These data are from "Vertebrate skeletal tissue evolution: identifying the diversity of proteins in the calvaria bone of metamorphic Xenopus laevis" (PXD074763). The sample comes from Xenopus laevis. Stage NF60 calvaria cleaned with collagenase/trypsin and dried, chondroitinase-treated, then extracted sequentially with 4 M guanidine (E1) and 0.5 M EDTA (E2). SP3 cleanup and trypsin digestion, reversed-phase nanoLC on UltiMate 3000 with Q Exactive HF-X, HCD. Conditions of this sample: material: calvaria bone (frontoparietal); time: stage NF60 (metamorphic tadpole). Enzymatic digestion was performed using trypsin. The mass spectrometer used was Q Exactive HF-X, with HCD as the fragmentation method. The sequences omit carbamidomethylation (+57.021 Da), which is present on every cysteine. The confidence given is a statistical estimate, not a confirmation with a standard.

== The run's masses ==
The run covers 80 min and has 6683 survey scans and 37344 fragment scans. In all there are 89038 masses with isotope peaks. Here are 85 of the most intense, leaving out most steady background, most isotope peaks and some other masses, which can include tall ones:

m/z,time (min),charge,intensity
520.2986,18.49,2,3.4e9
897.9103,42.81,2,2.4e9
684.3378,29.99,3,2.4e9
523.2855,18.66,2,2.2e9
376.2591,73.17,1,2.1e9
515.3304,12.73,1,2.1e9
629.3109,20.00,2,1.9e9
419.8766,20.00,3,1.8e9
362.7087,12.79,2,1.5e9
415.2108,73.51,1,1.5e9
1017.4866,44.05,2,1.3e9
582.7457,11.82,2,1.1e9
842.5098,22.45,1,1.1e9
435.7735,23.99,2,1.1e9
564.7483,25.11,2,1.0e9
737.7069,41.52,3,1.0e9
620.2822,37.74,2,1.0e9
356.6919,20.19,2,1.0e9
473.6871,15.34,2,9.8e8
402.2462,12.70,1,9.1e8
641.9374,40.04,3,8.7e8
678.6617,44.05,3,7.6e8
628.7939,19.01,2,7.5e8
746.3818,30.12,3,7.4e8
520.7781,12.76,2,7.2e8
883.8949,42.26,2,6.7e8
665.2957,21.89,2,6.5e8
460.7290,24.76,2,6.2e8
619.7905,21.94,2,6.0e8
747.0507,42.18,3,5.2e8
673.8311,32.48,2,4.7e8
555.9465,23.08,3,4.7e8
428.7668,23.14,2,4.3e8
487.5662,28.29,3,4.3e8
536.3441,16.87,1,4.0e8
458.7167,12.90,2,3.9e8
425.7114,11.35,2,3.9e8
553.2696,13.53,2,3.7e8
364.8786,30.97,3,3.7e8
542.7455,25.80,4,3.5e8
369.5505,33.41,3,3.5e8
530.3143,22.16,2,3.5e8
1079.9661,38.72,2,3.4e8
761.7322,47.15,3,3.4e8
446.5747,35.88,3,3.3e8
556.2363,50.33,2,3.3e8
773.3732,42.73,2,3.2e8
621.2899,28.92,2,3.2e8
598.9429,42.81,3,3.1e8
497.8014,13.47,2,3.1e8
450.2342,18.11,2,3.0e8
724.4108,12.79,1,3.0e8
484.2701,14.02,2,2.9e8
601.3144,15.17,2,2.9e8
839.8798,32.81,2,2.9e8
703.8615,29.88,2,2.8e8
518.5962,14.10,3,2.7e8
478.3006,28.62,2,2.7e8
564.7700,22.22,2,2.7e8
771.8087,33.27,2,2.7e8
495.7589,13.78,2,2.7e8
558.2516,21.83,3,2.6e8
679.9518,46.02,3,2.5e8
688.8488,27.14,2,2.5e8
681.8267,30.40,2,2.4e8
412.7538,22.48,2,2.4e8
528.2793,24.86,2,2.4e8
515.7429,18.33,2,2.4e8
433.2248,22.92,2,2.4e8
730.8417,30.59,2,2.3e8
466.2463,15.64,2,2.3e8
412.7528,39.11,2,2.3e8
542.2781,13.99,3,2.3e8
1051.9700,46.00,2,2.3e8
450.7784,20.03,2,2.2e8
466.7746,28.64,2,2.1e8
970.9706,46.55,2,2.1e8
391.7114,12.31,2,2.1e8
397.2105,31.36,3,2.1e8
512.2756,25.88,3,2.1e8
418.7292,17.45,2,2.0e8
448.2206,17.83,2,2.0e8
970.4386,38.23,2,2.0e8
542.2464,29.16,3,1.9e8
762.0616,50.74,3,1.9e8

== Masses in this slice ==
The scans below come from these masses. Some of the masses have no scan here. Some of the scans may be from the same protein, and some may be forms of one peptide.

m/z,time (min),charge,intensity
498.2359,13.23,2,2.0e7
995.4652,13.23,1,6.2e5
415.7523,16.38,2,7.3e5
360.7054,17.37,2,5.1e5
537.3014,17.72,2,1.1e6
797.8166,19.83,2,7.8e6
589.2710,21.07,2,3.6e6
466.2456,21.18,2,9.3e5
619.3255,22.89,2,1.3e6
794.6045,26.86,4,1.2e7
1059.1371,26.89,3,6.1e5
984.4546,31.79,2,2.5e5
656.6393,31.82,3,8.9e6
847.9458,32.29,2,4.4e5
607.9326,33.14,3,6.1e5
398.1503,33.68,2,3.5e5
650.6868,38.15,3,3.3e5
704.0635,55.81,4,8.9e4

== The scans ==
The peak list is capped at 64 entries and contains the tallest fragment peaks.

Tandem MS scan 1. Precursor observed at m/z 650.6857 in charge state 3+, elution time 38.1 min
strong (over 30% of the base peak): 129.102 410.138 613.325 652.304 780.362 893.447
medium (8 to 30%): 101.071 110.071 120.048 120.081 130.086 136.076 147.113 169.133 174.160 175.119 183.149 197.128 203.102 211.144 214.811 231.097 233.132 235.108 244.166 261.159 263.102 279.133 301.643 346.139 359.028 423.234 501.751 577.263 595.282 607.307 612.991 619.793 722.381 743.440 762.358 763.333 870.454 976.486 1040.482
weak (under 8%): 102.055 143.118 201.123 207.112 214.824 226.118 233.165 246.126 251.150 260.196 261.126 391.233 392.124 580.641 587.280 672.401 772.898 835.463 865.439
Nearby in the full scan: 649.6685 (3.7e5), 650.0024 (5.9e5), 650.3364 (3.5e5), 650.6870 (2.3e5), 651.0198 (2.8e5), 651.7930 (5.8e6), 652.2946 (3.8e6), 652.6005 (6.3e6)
Top hit: IPPVNTNLEHLYLQGNK - good
Assignments: 613.33 -> y16+++ isotope, 129.10 -> y1-H2O+, 136.08 -> Imm-Y, 147.11 -> y1+, 110.07 -> Imm-H, 612.99 -> y16+++, 870.45 -> y15++, 183.15 -> a2+, 211.14 -> b2+, 261.16 -> y2+, 722.38 -> y6+, 101.07 -> Imm-Q, 130.09 -> y1-NH3+, 102.06 -> Imm-E, 580.64 -> y15+++, 835.46 -> y7+

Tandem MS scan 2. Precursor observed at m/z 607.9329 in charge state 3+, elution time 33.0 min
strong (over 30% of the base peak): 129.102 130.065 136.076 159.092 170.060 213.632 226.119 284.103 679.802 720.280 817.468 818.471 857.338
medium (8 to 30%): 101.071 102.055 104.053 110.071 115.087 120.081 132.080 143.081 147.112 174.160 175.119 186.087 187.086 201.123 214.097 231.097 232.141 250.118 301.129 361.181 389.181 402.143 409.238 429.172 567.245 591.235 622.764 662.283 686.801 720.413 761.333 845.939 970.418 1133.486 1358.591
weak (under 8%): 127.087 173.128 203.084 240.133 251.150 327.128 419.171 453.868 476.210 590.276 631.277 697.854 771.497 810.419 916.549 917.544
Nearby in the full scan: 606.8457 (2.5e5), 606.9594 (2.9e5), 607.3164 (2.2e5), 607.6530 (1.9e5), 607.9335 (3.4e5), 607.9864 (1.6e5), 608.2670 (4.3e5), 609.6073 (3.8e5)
Top hit: WNYPQYLHEDDEGR - firm
Assignments: 159.09 -> Imm-W, 679.80 -> y11++, 857.34 -> y7+, 136.08 -> Imm-Y, 284.10 -> b2-NH3+, 226.12 -> int. PQ, 720.28 -> y6+, 110.07 -> Imm-H, 301.13 -> b2+, 1133.49 -> y9+, 232.14 -> y2+, 622.76 -> y10-NH3++, 970.42 -> y8+, 361.18 -> y3+, 389.18 -> int. YPQ, 429.17 -> y7++, 591.24 -> y5+, 175.12 -> y1+, 567.25 -> y9++, 761.33 -> y12++, 1358.59 -> y11+, 101.07 -> Imm-Q, 102.06 -> Imm-E, 251.15 -> int. LH, 476.21 -> y4+, 631.28 -> y10++

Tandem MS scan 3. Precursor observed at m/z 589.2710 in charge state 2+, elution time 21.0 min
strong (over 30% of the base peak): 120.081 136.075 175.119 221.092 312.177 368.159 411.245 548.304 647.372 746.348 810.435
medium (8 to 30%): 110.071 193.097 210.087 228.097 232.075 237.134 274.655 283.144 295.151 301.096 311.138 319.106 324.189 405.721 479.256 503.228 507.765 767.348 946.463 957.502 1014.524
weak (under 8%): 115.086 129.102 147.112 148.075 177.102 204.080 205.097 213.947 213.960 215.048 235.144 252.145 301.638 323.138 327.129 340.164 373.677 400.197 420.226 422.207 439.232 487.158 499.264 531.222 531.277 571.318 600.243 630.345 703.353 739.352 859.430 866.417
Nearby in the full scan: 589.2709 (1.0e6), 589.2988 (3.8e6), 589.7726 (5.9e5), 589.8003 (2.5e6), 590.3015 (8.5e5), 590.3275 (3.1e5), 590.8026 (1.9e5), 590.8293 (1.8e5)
Top hit: ACSLPNDCLK - fair
Assignments: 746.35 -> y6+, 232.08 -> b2+, 946.46 -> y8+, 301.10 -> b3-H2O+, 319.11 -> b3+, 204.08 -> a2+, 420.23 -> y3+, 129.10 -> y1-H2O+, 147.11 -> y1+, 373.68 -> y6++, 859.43 -> y7+

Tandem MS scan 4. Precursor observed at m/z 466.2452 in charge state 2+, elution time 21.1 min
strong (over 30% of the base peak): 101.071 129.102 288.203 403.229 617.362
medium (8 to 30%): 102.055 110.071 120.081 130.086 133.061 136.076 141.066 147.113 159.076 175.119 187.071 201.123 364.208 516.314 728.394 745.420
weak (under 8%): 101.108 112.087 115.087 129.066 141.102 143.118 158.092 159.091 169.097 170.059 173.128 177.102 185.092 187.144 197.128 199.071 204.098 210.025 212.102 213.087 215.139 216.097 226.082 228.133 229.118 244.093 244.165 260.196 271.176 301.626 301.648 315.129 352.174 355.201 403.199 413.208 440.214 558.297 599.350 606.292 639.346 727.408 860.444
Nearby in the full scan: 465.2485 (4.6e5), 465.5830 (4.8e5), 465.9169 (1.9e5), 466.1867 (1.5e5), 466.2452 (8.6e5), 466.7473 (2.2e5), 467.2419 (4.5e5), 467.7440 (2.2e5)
Top hit: ADQTLDLR - firm
Assignments: 288.20 -> y2+, 617.36 -> y5+, 101.07 -> Imm-Q, 403.23 -> y3+, 516.31 -> y4+, 187.07 -> b2+, 175.12 -> y1+, 159.08 -> a2+, 745.42 -> y6+, 728.39 -> y6-NH3+, 201.12 -> int. LD-CO, 364.21 -> y6-H2O++, 158.09 -> y1-NH3+, 244.09 -> int. DQ, 727.41 -> y6-H2O+, 187.14 -> int. TL-CO, 860.44 -> y7+, 599.35 -> y5-H2O+, 315.13 -> b3+, 271.18 -> y2-NH3+, 229.12 -> int. LD, 197.13 -> int. TL-H2O, 216.10 -> int. DQ-CO, 215.14 -> int. TL, 112.09 -> Imm-R-NH3

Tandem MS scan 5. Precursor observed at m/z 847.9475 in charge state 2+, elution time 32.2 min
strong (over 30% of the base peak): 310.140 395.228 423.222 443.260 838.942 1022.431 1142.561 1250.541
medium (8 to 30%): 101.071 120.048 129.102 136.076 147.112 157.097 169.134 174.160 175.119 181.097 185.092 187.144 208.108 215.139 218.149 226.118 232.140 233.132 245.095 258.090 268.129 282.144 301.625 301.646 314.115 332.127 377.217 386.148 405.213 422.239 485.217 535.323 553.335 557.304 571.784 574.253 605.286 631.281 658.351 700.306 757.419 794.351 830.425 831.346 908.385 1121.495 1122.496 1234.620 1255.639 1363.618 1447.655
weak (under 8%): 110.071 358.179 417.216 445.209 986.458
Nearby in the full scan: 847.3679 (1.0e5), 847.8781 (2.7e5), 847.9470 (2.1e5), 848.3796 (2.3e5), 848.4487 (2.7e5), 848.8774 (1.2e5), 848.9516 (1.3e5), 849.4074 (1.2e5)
Top hit: QPTLLPCQVTNPQAK - firm
Assignments: 1142.56 -> y10+, 443.26 -> y4+, 838.94 -> precursor-H2O++, 310.14 -> b3-NH3+, 423.22 -> b4-NH3+, 535.32 -> b5-H2O+, 129.10 -> y1-H2O+, 226.12 -> b2+, 571.78 -> y10++, 208.11 -> b2-H2O+, 658.35 -> y6+, 386.15 -> int. PCQ, 1234.62 -> b11-H2O+, 101.07 -> a1+, 422.24 -> b4-H2O+, 700.31 -> int. PCQVTN, 187.14 -> int. TL-CO, 258.09 -> int. PC, 557.30 -> y5+, 218.15 -> y2+, 1255.64 -> y11+, 757.42 -> y7+, 553.34 -> b5+, 485.22 -> int. PCQV, 147.11 -> y1+, 215.14 -> int. TL

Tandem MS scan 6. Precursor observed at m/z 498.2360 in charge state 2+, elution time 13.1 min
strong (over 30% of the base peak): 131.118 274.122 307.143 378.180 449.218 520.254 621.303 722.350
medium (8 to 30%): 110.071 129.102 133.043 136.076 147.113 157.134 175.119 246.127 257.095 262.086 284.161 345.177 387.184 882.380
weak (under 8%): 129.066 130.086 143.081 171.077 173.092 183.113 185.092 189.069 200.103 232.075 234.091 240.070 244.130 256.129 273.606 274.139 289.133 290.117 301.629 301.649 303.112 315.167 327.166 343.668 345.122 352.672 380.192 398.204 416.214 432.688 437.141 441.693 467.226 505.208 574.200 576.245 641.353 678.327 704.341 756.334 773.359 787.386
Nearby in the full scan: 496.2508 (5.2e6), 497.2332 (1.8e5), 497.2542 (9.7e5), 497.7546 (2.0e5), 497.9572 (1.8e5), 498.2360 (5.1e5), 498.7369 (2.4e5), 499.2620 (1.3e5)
Top hit: LCTTAAACK - firm
Assignments: 722.35 -> y7+, 307.14 -> y2+, 621.30 -> y6+, 274.12 -> b2+, 520.25 -> y5+, 449.22 -> y4+, 378.18 -> y3+, 882.38 -> y8+, 246.13 -> a2+, 133.04 -> Imm-C(cam), 129.10 -> y1-H2O+, 147.11 -> y1+, 345.18 -> int. TTAA, 262.09 -> int. CT, 289.13 -> y2-H2O+, 234.09 -> int. CT-CO, 130.09 -> y1-NH3+, 256.13 -> int. TTA-H2O, 352.67 -> y7-H2O++, 274.14 -> int. TTA, 432.69 -> y8-H2O++, 704.34 -> y7-H2O+, 143.08 -> int. AA, 244.13 -> int. TAA, 173.09 -> int. TA, 303.11 -> int. AAC, 232.08 -> int. AC, 441.69 -> y8++, 290.12 -> y2-NH3+, 315.17 -> int. TAAA

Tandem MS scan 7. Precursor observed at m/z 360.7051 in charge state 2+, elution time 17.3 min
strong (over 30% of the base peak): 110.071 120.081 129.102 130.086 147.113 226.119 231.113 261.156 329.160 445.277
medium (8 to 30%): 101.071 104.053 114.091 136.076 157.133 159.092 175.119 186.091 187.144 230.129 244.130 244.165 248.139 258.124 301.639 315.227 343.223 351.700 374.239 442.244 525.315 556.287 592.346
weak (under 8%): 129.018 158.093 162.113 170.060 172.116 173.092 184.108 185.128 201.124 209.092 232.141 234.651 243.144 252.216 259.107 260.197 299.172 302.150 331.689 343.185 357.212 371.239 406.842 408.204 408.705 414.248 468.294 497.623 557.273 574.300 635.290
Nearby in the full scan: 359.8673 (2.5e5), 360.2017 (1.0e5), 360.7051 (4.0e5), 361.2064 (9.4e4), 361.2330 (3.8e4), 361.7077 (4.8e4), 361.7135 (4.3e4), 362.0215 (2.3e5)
Top hit: no peptide assigned

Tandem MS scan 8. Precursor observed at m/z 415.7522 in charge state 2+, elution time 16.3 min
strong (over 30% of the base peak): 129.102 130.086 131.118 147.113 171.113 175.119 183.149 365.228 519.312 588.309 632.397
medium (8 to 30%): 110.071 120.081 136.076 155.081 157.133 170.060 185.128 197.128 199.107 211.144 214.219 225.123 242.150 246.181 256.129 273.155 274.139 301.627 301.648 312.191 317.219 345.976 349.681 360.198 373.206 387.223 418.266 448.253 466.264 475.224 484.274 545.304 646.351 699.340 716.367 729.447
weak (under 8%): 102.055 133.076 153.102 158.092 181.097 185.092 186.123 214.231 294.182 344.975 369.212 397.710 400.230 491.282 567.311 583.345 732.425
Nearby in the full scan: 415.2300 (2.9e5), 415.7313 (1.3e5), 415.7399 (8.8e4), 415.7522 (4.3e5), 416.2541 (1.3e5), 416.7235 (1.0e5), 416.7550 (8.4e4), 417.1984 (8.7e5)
Top hit: TPITTAVK - firm
Assignments: 519.31 -> y5+, 365.23 -> y7++, 632.40 -> y6+, 183.15 -> int. PI-CO, 171.11 -> a2+, 147.11 -> y1+, 129.10 -> y1-H2O+, 130.09 -> y1-NH3+, 729.45 -> y7+, 199.11 -> b2+, 211.14 -> int. PI, 484.27 -> int. PITTA, 246.18 -> y2+, 418.27 -> y4+, 274.14 -> int. TTA, 312.19 -> b3+, 373.21 -> int. TTAV, 256.13 -> int. TTA-H2O, 387.22 -> int. ITTA, 317.22 -> y3+, 294.18 -> b3-H2O+, 181.10 -> b2-H2O+, 567.31 -> b6-H2O+, 583.35 -> int. PITTAV

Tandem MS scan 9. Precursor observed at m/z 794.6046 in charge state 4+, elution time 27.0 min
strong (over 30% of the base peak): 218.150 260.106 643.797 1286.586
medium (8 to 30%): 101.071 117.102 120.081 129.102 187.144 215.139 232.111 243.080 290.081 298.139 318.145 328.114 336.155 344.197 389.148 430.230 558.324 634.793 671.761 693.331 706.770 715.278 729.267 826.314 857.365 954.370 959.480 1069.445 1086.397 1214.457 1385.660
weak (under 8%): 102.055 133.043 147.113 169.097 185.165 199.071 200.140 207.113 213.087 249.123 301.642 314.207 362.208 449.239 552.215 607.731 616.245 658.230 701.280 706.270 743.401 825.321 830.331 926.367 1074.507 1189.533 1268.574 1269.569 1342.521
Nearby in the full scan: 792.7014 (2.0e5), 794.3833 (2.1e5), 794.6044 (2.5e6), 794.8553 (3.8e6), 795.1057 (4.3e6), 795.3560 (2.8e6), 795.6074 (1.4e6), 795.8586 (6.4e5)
Top hit: VCEPSHDTCQQSFTIVPDDSENAKPDAK - firm
Assignments: 643.80 -> y12++, 1286.59 -> y12+, 218.15 -> y2+, 260.11 -> b2+, 693.33 -> y13++, 430.23 -> y4+, 215.14 -> int. TI, 187.14 -> int. TI-CO, 344.20 -> int. FTI-H2O, 389.15 -> b3+, 120.08 -> Imm-F, 101.07 -> Imm-Q, 1214.46 -> b10+, 129.10 -> y1-H2O+, 318.15 -> int. SFT-H2O, 290.08 -> int. CE, 715.28 -> b12++, 336.16 -> int. SFT, 1385.66 -> y13+, 1086.40 -> b9+, 232.11 -> a2+, 706.77 -> b12-NH3++, 558.32 -> y5+, 671.76 -> b11++, 959.48 -> y9+, 328.11 -> int. PDD, 634.79 -> y12-H2O++, 706.27 -> b12-H2O++, 147.11 -> y1+, 830.33 -> b14-H2O++, 133.04 -> Imm-C(cam), 926.37 -> b8+, 1074.51 -> y10+, 743.40 -> y7+, 607.73 -> b10++, 1189.53 -> y11+, 362.21 -> int. FTI, 449.24 -> int. SFTI, 249.12 -> int. FT, 1269.57 -> y12-NH3+, 102.06 -> Imm-E, 1342.52 -> b11+, 314.21 -> int. TIV, 213.09 -> int. PD, 1268.57 -> y12-H2O+, 200.14 -> y2-H2O+, 658.23 -> int. PDDSEN, 825.32 -> b7+

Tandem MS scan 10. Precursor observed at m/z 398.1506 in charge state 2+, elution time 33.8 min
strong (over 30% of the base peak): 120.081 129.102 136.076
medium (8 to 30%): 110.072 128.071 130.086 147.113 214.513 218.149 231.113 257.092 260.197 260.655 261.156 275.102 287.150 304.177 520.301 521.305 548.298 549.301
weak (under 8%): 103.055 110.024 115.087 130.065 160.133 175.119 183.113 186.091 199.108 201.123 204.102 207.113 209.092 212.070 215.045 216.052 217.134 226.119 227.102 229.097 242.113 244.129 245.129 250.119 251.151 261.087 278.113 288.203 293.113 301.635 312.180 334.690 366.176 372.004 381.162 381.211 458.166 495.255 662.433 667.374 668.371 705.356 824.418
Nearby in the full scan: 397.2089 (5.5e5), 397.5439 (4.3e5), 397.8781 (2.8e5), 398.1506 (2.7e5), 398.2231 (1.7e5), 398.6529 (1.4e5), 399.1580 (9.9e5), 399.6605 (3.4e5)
Top hit: no confident match

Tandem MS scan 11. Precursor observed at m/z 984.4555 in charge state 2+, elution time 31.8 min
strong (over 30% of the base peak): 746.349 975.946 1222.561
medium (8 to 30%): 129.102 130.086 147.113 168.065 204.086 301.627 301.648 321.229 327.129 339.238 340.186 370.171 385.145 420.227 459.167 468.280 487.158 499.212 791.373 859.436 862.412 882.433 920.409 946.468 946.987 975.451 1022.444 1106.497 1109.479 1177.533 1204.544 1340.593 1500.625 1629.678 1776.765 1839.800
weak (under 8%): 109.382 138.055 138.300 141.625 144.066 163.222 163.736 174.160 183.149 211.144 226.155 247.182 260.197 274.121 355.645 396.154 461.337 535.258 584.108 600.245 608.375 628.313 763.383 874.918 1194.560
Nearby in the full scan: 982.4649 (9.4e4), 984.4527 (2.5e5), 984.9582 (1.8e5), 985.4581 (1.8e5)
Top hit: KPLECYACSLPNDCLK - firm
Assignments: 746.35 -> y6+, 1222.56 -> b10+, 975.95 -> precursor-NH3++, 129.10 -> y1-H2O+, 1177.53 -> y10+, 420.23 -> y3+, 920.41 -> y15++, 975.45 -> precursor-H2O++, 1500.63 -> y12+, 946.47 -> y8+, 1106.50 -> y9+, 327.13 -> int. PND, 147.11 -> y1+, 1204.54 -> b10-H2O+, 340.19 -> int. PLE, 1022.44 -> b8+, 1340.59 -> y11+, 487.16 -> int. PNDC, 130.09 -> y1-NH3+, 862.41 -> b7+, 321.23 -> b3-H2O+, 1109.48 -> b9+, 859.44 -> y7+, 1839.80 -> y15+, 339.24 -> b3+, 468.28 -> b4+, 791.37 -> b6+, 1629.68 -> y13+, 628.31 -> b5+, 211.14 -> int. PL, 600.25 -> int. PNDCL, 260.20 -> y2+, 763.38 -> a6+, 226.16 -> b2+, 535.26 -> y4+, 1194.56 -> a10+, 183.15 -> int. PL-CO, 274.12 -> int. CL

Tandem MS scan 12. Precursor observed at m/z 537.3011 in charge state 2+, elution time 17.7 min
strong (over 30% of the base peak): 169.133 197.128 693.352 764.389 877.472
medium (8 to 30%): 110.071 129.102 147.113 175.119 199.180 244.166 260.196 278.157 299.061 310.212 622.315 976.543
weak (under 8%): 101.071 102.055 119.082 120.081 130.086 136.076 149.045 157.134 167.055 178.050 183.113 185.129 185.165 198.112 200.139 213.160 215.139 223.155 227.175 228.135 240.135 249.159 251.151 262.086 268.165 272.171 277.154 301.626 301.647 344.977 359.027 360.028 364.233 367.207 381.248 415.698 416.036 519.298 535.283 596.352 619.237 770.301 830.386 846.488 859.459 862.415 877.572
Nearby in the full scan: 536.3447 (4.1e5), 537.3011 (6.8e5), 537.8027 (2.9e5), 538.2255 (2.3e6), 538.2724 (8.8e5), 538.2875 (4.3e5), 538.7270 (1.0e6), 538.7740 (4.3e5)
Top hit: PVIAASSSSVR - firm
Assignments: 169.13 -> a2+, 877.47 -> y9+, 197.13 -> b2+, 764.39 -> y8+, 693.35 -> y7+, 622.32 -> y6+, 310.21 -> b3+, 175.12 -> y1+, 976.54 -> y10+, 381.25 -> b4+, 185.17 -> int. VI-CO, 535.28 -> y5+, 157.13 -> int. IA-CO, 185.13 -> int. IA, 859.46 -> y9-H2O+, 213.16 -> int. VI

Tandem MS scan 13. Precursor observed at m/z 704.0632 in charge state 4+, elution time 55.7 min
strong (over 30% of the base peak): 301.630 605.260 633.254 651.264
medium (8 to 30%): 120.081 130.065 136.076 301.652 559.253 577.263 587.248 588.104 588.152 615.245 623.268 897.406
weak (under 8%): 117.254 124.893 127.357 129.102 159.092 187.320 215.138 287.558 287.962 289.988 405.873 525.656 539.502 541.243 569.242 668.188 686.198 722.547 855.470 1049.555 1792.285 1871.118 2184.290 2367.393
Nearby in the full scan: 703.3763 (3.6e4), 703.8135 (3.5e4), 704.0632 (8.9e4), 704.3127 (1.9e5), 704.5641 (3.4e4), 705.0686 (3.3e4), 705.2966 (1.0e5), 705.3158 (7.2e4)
Top hit: unknown

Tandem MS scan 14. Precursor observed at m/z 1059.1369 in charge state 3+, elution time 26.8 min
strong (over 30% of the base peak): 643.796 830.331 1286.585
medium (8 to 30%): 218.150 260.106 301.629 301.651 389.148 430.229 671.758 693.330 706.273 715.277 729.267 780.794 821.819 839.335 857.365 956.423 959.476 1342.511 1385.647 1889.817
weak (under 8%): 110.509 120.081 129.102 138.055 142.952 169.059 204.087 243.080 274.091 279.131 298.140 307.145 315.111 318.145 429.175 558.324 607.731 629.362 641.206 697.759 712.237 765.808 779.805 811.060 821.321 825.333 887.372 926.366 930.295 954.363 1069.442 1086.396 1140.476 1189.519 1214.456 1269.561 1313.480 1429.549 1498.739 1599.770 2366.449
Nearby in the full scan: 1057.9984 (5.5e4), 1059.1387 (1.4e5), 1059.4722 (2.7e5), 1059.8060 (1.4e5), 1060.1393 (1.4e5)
Same neutral mass as scan 9, in a different charge state and at about the same time. Recurring here: that scan's y2+, y4+, y5+, y9+, y12+, y12++, y13+ and y13++.
Top hit: VCEPSHDTCQQSFTIVPDDSENAKPDAK - firm
Assignments: 1286.59 -> y12+, 830.33 -> b14-H2O++, 643.80 -> y12++, 1385.65 -> y13+, 671.76 -> b11++, 706.27 -> b12-H2O++, 839.34 -> b14++, 430.23 -> y4+, 715.28 -> b12++, 1342.51 -> b11+, 260.11 -> b2+, 389.15 -> b3+, 693.33 -> y13++, 218.15 -> y2+, 1889.82 -> b16+, 959.48 -> y9+, 779.81 -> b13-H2O++, 1498.74 -> y14+, 1599.77 -> y15+, 1086.40 -> b9+, 607.73 -> b10++, 1214.46 -> b10+, 1429.55 -> b12+, 129.10 -> y1-H2O+, 120.08 -> Imm-F, 926.37 -> b8+, 558.32 -> y5+, 629.36 -> y6+, 1269.56 -> y12-NH3+

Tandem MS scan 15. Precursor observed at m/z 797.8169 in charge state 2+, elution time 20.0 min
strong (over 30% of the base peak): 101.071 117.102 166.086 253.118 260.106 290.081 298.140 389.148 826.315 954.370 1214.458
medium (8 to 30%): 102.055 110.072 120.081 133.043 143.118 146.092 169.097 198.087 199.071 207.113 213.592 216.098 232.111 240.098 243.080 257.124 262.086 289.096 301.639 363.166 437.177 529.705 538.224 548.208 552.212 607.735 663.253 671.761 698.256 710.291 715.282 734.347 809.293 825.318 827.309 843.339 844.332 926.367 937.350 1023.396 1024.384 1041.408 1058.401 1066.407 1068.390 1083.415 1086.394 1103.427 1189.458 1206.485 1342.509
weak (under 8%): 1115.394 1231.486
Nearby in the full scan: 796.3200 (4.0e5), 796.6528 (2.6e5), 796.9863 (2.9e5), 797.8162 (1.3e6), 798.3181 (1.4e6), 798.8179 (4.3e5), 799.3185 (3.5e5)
Compared with scan 14, this peptide measures about 1580.77 Da lighter. Recurring here: that scan's b3+, b8+, b9+, b10+, b10++, b11+, b11++ and b12++.
Top hit: VCEPSHDTCQQSF - firm
Assignments: 260.11 -> b2+, 166.09 -> y1+, 253.12 -> y2+, 101.07 -> Imm-Q, 290.08 -> int. CE, 1214.46 -> b10+, 389.15 -> b3+, 232.11 -> a2+, 363.17 -> y3-H2O+, 1086.39 -> b9+, 120.08 -> Imm-F, 926.37 -> b8+, 133.04 -> Imm-C(cam), 825.32 -> b7+, 1206.49 -> y10+, 437.18 -> int. PSHD, 102.06 -> Imm-E, 262.09 -> int. TC, 110.07 -> Imm-H, 698.26 -> int. PSHDTC, 216.10 -> int. QS, 289.10 -> int. CQ, 710.29 -> b6+, 198.09 -> int. QS-H2O, 1068.39 -> b9-H2O+, 1342.51 -> b11+, 715.28 -> b12++, 1189.46 -> y10-NH3+, 607.74 -> b10++, 257.12 -> int. QQ, 538.22 -> int. PSHDT, 1058.40 -> a9+, 671.76 -> b11++, 663.25 -> b11-NH3++

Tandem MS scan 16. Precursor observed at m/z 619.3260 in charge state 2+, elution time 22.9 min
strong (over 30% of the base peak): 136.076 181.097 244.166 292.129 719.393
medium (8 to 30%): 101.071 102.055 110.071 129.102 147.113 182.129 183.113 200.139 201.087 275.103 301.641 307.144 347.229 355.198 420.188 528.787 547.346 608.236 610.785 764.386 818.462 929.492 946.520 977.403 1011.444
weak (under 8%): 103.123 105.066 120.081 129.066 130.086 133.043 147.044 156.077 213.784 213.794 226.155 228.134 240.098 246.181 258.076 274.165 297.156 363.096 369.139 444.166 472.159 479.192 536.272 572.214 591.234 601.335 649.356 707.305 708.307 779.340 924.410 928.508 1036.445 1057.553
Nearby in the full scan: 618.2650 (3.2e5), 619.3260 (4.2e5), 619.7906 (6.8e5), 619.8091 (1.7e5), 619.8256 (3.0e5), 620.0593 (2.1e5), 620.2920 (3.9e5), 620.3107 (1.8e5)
Top hit: YQQVGDSITVK - firm
Assignments: 136.08 -> Imm-Y, 719.39 -> y7+, 292.13 -> b2+, 818.46 -> y8+, 129.10 -> y1-H2O+, 101.07 -> Imm-Q, 946.52 -> y9+, 929.49 -> y9-NH3+, 147.11 -> y1+, 347.23 -> y3+, 275.10 -> b2-NH3+, 547.35 -> y5+, 420.19 -> b3+, 528.79 -> y10-H2O++, 130.09 -> y1-NH3+, 928.51 -> y9-H2O+, 1057.55 -> y10-NH3+, 246.18 -> y2+
Likely also present: QVSCDIYEPK (2+, m/z 619.79): 228.13 -> b2+, 244.17 -> y2+, 536.27 -> y4+, 649.36 -> y5+, 764.39 -> y6+, 924.41 -> y7+, 1011.44 -> y8+

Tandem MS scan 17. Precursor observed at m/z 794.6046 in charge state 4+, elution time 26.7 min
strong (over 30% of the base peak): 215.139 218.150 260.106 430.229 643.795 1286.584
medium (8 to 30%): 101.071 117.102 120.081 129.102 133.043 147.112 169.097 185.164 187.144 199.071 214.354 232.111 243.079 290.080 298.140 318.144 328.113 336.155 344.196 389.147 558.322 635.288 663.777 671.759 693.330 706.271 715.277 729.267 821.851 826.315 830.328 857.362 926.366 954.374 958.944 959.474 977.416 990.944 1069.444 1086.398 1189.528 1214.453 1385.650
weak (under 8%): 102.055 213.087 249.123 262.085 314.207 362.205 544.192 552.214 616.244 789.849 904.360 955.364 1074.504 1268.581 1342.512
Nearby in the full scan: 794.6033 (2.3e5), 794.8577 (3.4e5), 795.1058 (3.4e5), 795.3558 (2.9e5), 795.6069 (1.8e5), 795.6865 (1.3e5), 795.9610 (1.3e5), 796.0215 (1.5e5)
Same precursor as scan 9 and at about the same time. Recurring here: that scan's y5+, y9+, y10+, y11+, y12+, y12++, y13+ and y13++.
Top hit: VCEPSHDTCQQSFTIVPDDSENAKPDAK - firm
Assignments: 643.80 -> y12++, 1286.58 -> y12+, 260.11 -> b2+, 218.15 -> y2+, 430.23 -> y4+, 215.14 -> int. TI, 693.33 -> y13++, 187.14 -> int. TI-CO, 129.10 -> y1-H2O+, 344.20 -> int. FTI-H2O, 120.08 -> Imm-F, 389.15 -> b3+, 101.07 -> Imm-Q, 336.16 -> int. SFT, 290.08 -> int. CE, 232.11 -> a2+, 133.04 -> Imm-C(cam), 328.11 -> int. PDD, 147.11 -> y1+, 1086.40 -> b9+, 926.37 -> b8+, 1214.45 -> b10+, 959.47 -> y9+, 635.29 -> y12-NH3++, 1385.65 -> y13+, 1189.53 -> y11+, 558.32 -> y5+, 706.27 -> b12-H2O++, 830.33 -> b14-H2O++, 715.28 -> b12++, 671.76 -> b11++, 318.14 -> int. SFT-H2O, 213.09 -> int. PD, 249.12 -> int. FT, 1074.50 -> y10+, 314.21 -> int. TIV, 262.09 -> int. TC, 1268.58 -> y12-H2O+, 544.19 -> int. PDDSE, 362.21 -> int. FTI, 102.06 -> Imm-E, 1342.51 -> b11+

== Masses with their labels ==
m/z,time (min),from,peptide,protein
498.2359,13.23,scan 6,LCTTAAACK,Snake toxin/toxin-like domain-containing protein (A0A974C165)
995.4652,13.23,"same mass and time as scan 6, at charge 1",LCTTAAACK,Snake toxin/toxin-like domain-containing protein (A0A974C165)
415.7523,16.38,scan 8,TPITTAVK,pdgfrl.2.L
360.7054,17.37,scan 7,unassigned,-
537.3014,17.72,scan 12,PVIAASSSSVR,pdgfrl.2.L
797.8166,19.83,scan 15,VCEPSHDTCQQSF,Snake toxin/toxin-like domain-containing protein (A0A974C165)
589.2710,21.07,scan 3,ACSLPNDCLK (uncertain),"Snake toxin/toxin-like domain-containing protein (A0A974C165), if the peptide is right"
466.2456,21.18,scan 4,ADQTLDLR,pdgfrl.2.L
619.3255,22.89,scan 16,YQQVGDSITVK,pdgfrl.2.L
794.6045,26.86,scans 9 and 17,VCEPSHDTCQQSFTIVPDDSENAKPDAK,Snake toxin/toxin-like domain-containing protein (A0A974C165)
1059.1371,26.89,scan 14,VCEPSHDTCQQSFTIVPDDSENAKPDAK,Snake toxin/toxin-like domain-containing protein (A0A974C165)
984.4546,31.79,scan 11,KPLECYACSLPNDCLK,Snake toxin/toxin-like domain-containing protein (A0A974C165)
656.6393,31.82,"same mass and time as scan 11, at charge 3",KPLECYACSLPNDCLK,Snake toxin/toxin-like domain-containing protein (A0A974C165)
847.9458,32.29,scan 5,QPTLLPCQVTNPQAK,pdgfrl.2.L
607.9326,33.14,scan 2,WNYPQYLHEDDEGR,pdgfrl.2.L
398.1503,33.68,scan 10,unassigned,-
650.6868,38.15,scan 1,IPPVNTNLEHLYLQGNK,fmod.S
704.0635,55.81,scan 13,unassigned,-

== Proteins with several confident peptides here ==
- Scans 2, 4, 5, 8, 12 and 16: 6 peptides of Platelet-derived growth factor receptor-like protein (pdgfrl.2.L, A0A1L8G875). These scans cover residues 37-44, 83-101, 109-122, 196-210 and 280-290 of its 393 residues.
- Scans 6, 9, 11, 14, 15 and 17: 4 peptides of Snake toxin/toxin-like domain-containing protein (XELAEV_18045668mg, A0A974C165). These scans cover residues 23-38, 43-70 and 78-86 of its 107 residues. Scan 3 may belong here too.